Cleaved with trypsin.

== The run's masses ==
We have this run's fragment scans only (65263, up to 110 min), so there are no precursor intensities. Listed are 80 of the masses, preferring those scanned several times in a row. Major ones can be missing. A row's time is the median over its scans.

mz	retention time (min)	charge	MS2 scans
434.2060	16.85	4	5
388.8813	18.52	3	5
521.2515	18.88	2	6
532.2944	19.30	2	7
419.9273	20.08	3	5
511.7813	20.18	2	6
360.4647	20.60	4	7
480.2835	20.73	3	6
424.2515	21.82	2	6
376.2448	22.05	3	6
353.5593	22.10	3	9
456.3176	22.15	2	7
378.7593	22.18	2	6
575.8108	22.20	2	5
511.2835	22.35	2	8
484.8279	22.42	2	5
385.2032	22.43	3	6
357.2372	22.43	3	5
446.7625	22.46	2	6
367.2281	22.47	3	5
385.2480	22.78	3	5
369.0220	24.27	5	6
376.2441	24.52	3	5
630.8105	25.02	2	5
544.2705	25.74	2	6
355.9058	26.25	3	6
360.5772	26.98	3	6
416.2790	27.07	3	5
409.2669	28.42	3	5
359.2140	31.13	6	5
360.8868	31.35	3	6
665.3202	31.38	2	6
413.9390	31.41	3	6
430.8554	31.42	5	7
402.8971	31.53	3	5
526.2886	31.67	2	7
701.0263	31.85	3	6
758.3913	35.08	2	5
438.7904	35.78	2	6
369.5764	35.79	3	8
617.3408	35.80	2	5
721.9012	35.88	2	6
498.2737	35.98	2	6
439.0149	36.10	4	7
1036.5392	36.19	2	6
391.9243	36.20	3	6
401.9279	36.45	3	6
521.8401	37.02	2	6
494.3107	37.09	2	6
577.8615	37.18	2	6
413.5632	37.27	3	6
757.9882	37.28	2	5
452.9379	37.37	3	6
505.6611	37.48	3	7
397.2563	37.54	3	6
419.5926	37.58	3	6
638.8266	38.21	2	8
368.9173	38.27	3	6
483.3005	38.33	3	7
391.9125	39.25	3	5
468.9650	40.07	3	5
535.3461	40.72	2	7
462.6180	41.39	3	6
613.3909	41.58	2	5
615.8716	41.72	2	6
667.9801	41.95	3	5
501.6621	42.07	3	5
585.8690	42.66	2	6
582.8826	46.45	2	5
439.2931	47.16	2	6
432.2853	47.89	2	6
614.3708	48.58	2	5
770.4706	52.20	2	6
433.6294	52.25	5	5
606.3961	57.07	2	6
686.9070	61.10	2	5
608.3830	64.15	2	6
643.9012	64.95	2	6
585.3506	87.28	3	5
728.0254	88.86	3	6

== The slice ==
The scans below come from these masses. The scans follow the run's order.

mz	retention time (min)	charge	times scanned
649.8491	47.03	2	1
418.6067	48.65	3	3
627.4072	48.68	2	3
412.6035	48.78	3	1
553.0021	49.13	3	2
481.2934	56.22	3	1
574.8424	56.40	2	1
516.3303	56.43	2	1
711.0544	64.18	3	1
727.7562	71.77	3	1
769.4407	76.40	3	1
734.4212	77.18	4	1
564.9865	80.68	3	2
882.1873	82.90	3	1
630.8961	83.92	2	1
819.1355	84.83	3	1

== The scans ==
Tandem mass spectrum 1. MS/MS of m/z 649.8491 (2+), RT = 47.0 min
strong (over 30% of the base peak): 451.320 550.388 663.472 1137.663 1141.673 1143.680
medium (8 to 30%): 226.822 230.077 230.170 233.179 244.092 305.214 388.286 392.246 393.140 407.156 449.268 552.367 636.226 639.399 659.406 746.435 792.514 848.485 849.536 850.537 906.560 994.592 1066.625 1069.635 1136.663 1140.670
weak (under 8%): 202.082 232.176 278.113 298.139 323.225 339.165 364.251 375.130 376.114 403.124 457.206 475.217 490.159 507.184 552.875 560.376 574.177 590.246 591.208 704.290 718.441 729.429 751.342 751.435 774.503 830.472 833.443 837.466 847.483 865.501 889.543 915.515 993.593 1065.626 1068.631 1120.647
Assigned peaks:
a2	202.082
b2	230.077
intact tag	305.214
b3-18	375.130
b3-17	376.114
b3	393.140
internal YNE	407.156
y1	451.320
b4-17	490.159
b4	507.184
y2	550.388
b5	636.226
y3	663.472
y4-18	774.503
y4	792.514
y5	906.560
Rank 1: NDYNEIVK(tmtpro) [0.99]

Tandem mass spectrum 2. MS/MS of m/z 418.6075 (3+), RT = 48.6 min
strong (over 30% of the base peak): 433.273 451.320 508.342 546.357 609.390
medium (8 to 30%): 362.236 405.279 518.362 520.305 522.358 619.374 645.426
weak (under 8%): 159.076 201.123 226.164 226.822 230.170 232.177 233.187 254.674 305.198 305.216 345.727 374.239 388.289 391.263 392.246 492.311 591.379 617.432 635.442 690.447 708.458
Assigned peaks:
internal TG	159.076
internal VT	201.123
y1^2+	226.164
y2^2+	254.674
y3^2+	305.198
intact tag	305.216
y4-18^2+	345.727
b1	362.236
a2	405.279
b2	433.273
y1	451.320
y2	508.342
a3	518.362
b3	546.357
y3-18	591.379
y3	609.390
a4	617.432
b4	645.426
y4-18	690.447
y4	708.458
Rank 1: (tmtpro)-GAIVTGK(tmtpro) [0.99]

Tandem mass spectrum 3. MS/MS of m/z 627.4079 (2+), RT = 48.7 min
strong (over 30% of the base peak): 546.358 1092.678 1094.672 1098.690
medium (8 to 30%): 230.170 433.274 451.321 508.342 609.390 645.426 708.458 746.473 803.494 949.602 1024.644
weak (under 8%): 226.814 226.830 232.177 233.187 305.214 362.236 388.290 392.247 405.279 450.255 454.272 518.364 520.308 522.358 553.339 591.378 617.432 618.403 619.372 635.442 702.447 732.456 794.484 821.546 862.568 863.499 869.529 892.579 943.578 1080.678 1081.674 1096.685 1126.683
Same neutral mass as scan 2, in a different charge state and at about the same time. Recurring here: that scan's b1, b2, b3, b4, y1, y2, y3 and y4.
Assigned peaks:
intact tag	305.214
b1	362.236
a2	405.279
b2	433.274
y1	451.321
y2	508.342
a3	518.364
b3	546.358
y3-18	591.378
y3	609.390
a4	617.432
prec-18^2+	618.403
b4	645.426
y4	708.458
b5	746.473
b6	803.494
y5	821.546
y6	892.579
Rank 1: (tmtpro)-GAIVTGK(tmtpro) [0.99]

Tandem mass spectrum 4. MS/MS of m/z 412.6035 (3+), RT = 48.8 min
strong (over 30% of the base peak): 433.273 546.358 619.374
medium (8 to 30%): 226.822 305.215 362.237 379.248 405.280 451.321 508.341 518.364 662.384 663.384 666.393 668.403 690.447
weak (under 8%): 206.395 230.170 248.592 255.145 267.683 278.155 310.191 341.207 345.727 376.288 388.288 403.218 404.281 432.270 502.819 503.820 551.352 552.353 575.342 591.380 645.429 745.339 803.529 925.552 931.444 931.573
Against scan 2, this peptide measures about 18.01 Da lighter. Shared peaks include that scan's b1, b2, b3, b4, y1 and y2. Moved by the same mass: scan 2's y3 to 591.380, y4 to 690.447.
Assigned peaks:
intact tag	305.215
y4^2+	345.727
b1	362.237
a2	405.280
b2	433.273
y1	451.321
y2	508.341
a3	518.364
b3	546.358
y3	591.380
b4	645.429
y4	690.447
y5	803.529
Rank 1: (tmtpro)-GAIVT(-h2o)GK(tmtpro) [0.90]

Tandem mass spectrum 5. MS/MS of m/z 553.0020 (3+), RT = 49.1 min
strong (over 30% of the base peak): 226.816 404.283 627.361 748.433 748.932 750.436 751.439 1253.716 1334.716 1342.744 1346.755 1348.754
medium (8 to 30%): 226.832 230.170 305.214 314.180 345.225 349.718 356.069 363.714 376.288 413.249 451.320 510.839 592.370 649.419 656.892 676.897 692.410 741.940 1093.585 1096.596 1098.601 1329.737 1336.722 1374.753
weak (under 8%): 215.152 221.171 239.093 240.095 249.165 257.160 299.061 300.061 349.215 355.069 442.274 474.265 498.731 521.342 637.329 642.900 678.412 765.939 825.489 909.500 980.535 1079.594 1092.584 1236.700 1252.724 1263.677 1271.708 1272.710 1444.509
Assigned peaks:
y2-17	257.160
intact tag	305.214
y3	345.225
a1	376.288
b1	404.283
y4	474.265
b4^2+	510.839
b5^2+	592.370
y8^2+	627.361
y5	637.329
b6^2+	656.892
b7^2+	692.410
b8^2+	741.940
internal PSK(tmtpro)YE	909.500
internal PSK(tmtpro)YEA	980.535
y8-17	1236.700
y8	1253.716
Rank 1: (tmtpro)-VPSK(tmtpro)YEAVR [0.99]

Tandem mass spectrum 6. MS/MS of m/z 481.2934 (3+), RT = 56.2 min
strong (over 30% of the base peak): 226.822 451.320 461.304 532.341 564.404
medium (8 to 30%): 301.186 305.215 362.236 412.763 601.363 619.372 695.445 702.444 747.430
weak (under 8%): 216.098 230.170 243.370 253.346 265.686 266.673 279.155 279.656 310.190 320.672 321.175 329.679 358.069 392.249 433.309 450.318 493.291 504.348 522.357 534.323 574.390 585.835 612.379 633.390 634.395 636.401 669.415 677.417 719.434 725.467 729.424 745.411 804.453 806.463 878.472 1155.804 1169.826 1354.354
Assigned peaks:
internal SQ	216.098
intact tag	305.215
b1	362.236
a2	433.309
y1	451.320
b2	461.304
a3	504.348
b3	532.341
y2	564.404
b4-18	601.363
b4	619.372
y3	695.445
a5	719.434
b5-18	729.424
b5	747.430
b6	878.472
Rank 1: (tmtpro)-GVASQMIK(tmtpro) [0.99]

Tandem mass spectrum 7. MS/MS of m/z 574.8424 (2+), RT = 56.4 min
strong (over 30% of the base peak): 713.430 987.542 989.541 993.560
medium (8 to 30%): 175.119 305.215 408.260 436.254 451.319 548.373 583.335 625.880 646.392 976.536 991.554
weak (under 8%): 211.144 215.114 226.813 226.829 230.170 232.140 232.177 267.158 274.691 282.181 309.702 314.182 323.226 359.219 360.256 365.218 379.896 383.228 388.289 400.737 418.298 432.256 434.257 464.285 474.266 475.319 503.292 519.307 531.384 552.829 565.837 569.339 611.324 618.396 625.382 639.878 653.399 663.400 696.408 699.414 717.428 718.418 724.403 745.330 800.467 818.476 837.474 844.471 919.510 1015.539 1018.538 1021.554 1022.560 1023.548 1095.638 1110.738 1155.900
Assigned peaks:
y1	175.119
y2-17	215.114
y2	232.140
internal PIA	282.181
intact tag	305.215
y3-17	314.182
internal PIAT	383.228
a1	408.260
y4	432.256
b1	436.254
y5	503.292
prec-18^2+	565.837
a3	618.396
b3	646.392
y7-17	696.408
b4-18	699.414
y7	713.430
b4	717.428
b5-18	800.467
b5	818.476
Rank 1: (tmtpro)-MPIATVGR [0.99]

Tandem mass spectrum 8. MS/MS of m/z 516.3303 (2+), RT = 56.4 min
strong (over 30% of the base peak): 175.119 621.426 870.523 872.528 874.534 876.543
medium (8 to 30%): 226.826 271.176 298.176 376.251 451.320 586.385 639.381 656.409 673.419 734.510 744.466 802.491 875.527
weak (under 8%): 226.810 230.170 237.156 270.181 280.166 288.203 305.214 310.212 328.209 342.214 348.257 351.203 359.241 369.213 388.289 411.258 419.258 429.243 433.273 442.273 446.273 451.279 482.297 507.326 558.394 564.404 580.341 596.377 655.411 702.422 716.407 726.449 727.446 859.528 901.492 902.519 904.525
Assigned peaks:
y1	175.119
y2-17	271.176
internal PLS-18	280.166
y2	288.203
internal PLS	298.176
intact tag	305.214
y3-17	342.214
a1	348.257
y3	359.241
internal PLSA	369.213
b1	376.251
y4-17	429.243
y4	446.273
internal PLSAL	482.297
prec-18^2+	507.326
a3	558.394
b3	586.385
y6-17	639.381
b4-18	655.411
y6	656.409
b4	673.419
b5-18	726.449
Rank 1: (tmtpro)-APLSALR [0.95]

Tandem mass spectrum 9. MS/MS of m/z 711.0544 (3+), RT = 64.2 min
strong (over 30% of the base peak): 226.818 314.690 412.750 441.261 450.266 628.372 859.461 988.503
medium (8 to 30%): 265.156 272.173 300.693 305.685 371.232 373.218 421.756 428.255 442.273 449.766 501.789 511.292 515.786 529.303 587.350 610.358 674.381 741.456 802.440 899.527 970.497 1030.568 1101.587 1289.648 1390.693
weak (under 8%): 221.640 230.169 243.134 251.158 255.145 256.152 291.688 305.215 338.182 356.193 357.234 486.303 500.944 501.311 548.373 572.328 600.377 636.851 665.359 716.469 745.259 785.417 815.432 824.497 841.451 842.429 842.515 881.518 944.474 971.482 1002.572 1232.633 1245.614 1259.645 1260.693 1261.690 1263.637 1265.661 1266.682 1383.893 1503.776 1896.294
Assigned peaks:
b1^2+	221.640
internal IE	243.134
y2-17	255.145
b2-18^2+	256.152
b2^2+	265.156
y2	272.173
intact tag	305.215
b3-18^2+	305.685
b3^2+	314.690
y3-17	356.193
b4^2+	371.232
y3	373.218
b5-18^2+	412.750
b5^2+	421.756
b6-18^2+	441.261
b1	442.273
b6^2+	450.266
y4	486.303
a2	501.311
b2-18	511.292
b7^2+	515.786
b2	529.303
b8^2+	572.328
y5	587.350
a3	600.377
b3-18	610.358
b3	628.372
b9^2+	636.851
b10^2+	665.359
y6	674.381
b4	741.456
y7-17	785.417
y7	802.440
b5-18	824.497
y8-18	841.451
y8-17	842.429
y8	859.461
b6-18	881.518
b6	899.527
y9-18	970.497
y9-17	971.482
y9	988.503
a7	1002.572
b7	1030.568
y10	1101.587
y11	1232.633
y12	1289.648
y13	1390.693
y14	1503.776
Rank 1: (tmtpro)-HSVLTGMIEGQSTITPR [0.99]

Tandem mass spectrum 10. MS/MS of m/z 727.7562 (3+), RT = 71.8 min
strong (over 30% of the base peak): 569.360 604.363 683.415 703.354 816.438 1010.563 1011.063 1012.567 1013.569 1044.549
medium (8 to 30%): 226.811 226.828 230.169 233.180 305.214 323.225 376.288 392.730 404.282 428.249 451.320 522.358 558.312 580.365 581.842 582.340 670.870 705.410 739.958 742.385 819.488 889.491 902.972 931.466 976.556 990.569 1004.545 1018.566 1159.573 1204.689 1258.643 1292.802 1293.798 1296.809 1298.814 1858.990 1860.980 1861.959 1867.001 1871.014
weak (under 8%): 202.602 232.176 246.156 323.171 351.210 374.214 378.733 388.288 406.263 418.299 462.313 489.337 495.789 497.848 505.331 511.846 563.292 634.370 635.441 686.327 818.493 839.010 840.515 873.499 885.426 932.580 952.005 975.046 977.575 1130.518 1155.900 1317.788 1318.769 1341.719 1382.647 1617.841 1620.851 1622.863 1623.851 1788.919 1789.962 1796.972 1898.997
Assigned peaks:
y2	246.156
intact tag	305.214
y3	374.214
a1	376.288
b1	404.282
b3^2+	462.313
b4^2+	511.846
b5^2+	569.360
b7^2+	683.415
y6-17	686.327
y6	703.354
b8^2+	739.958
y7	816.438
b10^2+	839.010
y13^2+	889.491
y8	931.466
y9	1044.549
y10	1159.573
y11	1258.643
Rank 1: (tmtpro)-VSK(tmtpro)VDLDLPTMQAR [0.99]
Likely co-fragmented peptide: (tmtpro)-TVEAILAK(tmtpro) (2+, m/z 726.97): y1 451.320, b2 505.331, y2 522.358, b3 634.370, y3 635.441, b4 705.410, b5 818.493

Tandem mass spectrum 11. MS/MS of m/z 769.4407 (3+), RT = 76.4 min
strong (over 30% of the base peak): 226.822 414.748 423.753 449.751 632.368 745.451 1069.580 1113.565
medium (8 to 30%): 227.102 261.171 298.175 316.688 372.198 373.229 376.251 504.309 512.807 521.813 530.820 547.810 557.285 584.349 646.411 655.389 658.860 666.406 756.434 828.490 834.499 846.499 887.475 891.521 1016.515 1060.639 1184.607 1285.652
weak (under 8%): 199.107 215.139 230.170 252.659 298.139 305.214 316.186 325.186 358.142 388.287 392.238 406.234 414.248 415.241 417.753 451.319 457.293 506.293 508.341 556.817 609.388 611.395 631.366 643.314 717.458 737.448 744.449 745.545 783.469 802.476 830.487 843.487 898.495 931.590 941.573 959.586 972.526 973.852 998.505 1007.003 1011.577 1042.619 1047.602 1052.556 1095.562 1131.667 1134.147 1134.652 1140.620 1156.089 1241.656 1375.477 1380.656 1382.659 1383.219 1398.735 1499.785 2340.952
Assigned peaks:
intact tag	305.214
b4^2+	392.238
y6^2+	417.753
b5^2+	449.751
y1	451.319
b6^2+	506.293
y2	508.341
b7-18^2+	547.810
b7^2+	556.817
y3	609.388
b3	646.411
b9^2+	658.860
y4	666.406
y5	737.448
b4	783.469
y6	834.499
y7	891.521
b5	898.495
b6	1011.577
y9	1047.602
Rank 1: (tmtpro)-ILDHDITFGVGPAGTGK(tmtpro) [0.99]

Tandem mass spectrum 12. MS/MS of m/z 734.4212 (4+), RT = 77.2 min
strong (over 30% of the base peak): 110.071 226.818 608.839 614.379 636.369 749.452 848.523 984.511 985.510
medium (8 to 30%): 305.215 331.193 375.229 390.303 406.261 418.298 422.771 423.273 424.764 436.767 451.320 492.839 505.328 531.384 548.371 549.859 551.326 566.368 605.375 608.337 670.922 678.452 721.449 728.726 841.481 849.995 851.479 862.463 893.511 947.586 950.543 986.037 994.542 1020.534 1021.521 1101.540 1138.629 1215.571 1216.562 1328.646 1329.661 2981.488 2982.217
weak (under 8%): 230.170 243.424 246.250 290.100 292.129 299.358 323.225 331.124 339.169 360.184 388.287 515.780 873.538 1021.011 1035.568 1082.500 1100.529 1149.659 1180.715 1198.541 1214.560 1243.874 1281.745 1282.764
Assigned peaks:
internal SDS	290.100
intact tag	305.215
internal DSQ	331.124
b1	406.261
y1	451.320
y3^2+	492.839
b2	505.328
y4^2+	549.859
y5-18^2+	605.375
y16^4+	608.337
y5^2+	614.379
b3	636.369
y6^2+	670.922
y7^2+	721.449
b4	749.452
y9-17^2+	841.481
b5	848.523
y9^2+	849.995
y10^2+	893.511
b6	947.586
y12-17^2+	986.037
y12^2+	994.542
y13-17^2+	1035.568
Rank 1: (tmtpro)-TVMIVVSDSQETIENTK(tmtpro)K(tmtpro) [0.99]

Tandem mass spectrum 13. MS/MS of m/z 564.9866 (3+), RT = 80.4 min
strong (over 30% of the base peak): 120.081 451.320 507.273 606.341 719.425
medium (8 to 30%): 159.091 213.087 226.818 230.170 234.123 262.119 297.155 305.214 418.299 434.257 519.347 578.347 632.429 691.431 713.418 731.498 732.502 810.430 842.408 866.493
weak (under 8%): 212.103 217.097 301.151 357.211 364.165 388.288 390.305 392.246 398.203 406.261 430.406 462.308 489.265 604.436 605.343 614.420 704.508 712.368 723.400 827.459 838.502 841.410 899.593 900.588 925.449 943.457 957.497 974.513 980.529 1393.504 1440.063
Assigned peaks:
imm(F)	120.081
internal FN-28	234.123
internal FN	262.119
intact tag	305.214
y3^2+	357.211
b1	392.246
y1	451.320
b2-18	489.265
b2	507.273
a3	578.347
b3	606.341
a4	691.431
y3	713.418
b4	719.425
y4-17	810.430
y4	827.459
a5	838.502
b5	866.493
y5-17	957.497
b6	980.529
Rank 1: (tmtpro)-SDVLFNFN(deam)K(tmtpro) [0.98]

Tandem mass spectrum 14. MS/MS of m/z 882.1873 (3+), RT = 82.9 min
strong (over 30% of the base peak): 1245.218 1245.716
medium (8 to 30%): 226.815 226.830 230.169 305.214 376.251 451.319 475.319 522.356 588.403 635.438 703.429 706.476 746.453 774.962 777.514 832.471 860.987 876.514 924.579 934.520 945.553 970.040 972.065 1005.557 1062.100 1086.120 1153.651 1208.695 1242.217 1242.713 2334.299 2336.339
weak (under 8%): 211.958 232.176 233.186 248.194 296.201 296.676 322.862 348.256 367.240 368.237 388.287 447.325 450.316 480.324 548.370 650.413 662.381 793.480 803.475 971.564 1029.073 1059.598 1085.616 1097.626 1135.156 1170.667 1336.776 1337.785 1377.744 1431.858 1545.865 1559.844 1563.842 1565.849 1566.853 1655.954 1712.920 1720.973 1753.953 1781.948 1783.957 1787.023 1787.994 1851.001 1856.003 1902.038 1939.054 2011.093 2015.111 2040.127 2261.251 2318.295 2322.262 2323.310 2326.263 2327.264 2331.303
Assigned peaks:
intact tag	305.214
a1	348.256
b1	376.251
a2	447.325
y1	451.319
b2	475.319
y2	522.356
b3	588.403
y3	635.438
internal K(tmtpro)GGD	662.381
b4	703.429
y4	706.476
b8^2+	746.453
b9^2+	774.962
y5	777.514
y10^2+	793.480
b10^2+	803.475
b5	832.471
b11^2+	860.987
prec-17^3+	876.514
y6	924.579
b12^2+	934.520
b6	945.553
b13^2+	970.040
y13^2+	971.564
y13^2+ 13C	972.065
b14^2+	1005.557
y14^2+	1029.073
b7	1059.598
b15^2+	1062.100
y15^2+	1085.616
y15^2+ 13C	1086.120
b16^2+	1097.626
y16^2+	1135.156
y9	1153.651
b11	1720.973
b12-17	1851.001
y14-17	2040.127
Rank 1: (tmtpro)-AVLDELNK(tmtpro)GGDFAALAK(tmtpro) [0.99]

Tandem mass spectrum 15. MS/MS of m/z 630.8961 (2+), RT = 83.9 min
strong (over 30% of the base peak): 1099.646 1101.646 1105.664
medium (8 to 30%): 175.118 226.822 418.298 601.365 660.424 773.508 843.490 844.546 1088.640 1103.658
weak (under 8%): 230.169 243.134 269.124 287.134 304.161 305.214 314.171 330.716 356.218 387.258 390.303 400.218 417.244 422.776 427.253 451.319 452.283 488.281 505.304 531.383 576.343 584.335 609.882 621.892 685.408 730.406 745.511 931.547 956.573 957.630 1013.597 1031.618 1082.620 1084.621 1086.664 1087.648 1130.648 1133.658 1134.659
Assigned peaks:
y1	175.118
y2-17	287.134
y2	304.161
intact tag	305.214
internal ELA	314.171
internal IEL	356.218
a1	390.303
y3-17	400.218
y3	417.244
b1	418.298
internal IELA	427.253
y4	488.281
b2	531.383
y5-17	584.335
y5	601.365
prec-18^2+	621.892
b3	660.424
y6	730.406
a4	745.511
b4	773.508
y7	843.490
b5	844.546
b6	957.630
b7	1086.664
Rank 1: (tmtpro)-LIELALER [0.99]

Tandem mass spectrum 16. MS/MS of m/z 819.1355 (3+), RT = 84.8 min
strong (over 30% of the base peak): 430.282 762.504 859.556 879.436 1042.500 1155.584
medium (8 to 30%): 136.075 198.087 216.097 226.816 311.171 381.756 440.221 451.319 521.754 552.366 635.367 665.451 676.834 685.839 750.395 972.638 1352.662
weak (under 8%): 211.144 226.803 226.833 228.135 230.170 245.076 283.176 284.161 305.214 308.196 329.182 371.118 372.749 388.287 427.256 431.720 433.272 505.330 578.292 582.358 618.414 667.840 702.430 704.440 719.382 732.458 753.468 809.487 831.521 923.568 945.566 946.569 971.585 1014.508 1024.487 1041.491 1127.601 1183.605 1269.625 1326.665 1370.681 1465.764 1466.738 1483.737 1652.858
Assigned peaks:
imm(Y)	136.075
internal NT-18	198.087
internal LP	211.144
internal NT	216.097
internal IN	228.135
internal DE	245.076
intact tag	305.214
internal LPP	308.196
internal INT-18	311.171
internal INT	329.182
y4-18^2+	372.749
y4^2+	381.756
y5^2+	430.282
b1	433.272
y1	451.319
y2	552.366
b3	635.367
y3	665.451
b4	750.395
y4	762.504
y5	859.556
b5	879.436
y6	972.638
a6	1014.508
b6-18	1024.487
b6	1042.500
b7	1155.584
b8	1269.625
b9-18	1352.662
b9	1370.681
b10-17	1466.738
Rank 1: (tmtpro)-QTTDEYINTILPPLTK(tmtpro) [0.99]

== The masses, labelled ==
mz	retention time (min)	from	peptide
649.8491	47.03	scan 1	NDYNEIVK(tmtpro)
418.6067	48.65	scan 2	(tmtpro)-GAIVTGK(tmtpro)
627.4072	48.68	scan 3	(tmtpro)-GAIVTGK(tmtpro)
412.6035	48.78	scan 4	(tmtpro)-GAIVT(-h2o)GK(tmtpro)
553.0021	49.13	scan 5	(tmtpro)-VPSK(tmtpro)YEAVR
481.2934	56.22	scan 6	(tmtpro)-GVASQMIK(tmtpro)
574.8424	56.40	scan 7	(tmtpro)-MPIATVGR
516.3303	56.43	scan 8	(tmtpro)-APLSALR
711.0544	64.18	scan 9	(tmtpro)-HSVLTGMIEGQSTITPR
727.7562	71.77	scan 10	(tmtpro)-VSK(tmtpro)VDLDLPTMQAR
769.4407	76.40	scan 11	(tmtpro)-ILDHDITFGVGPAGTGK(tmtpro)
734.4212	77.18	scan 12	(tmtpro)-TVMIVVSDSQETIENTK(tmtpro)K(tmtpro)
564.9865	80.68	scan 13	(tmtpro)-SDVLFNFN(deam)K(tmtpro)
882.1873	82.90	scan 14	(tmtpro)-AVLDELNK(tmtpro)GGDFAALAK(tmtpro)
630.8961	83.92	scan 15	(tmtpro)-LIELALER
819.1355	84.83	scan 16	(tmtpro)-QTTDEYINTILPPLTK(tmtpro)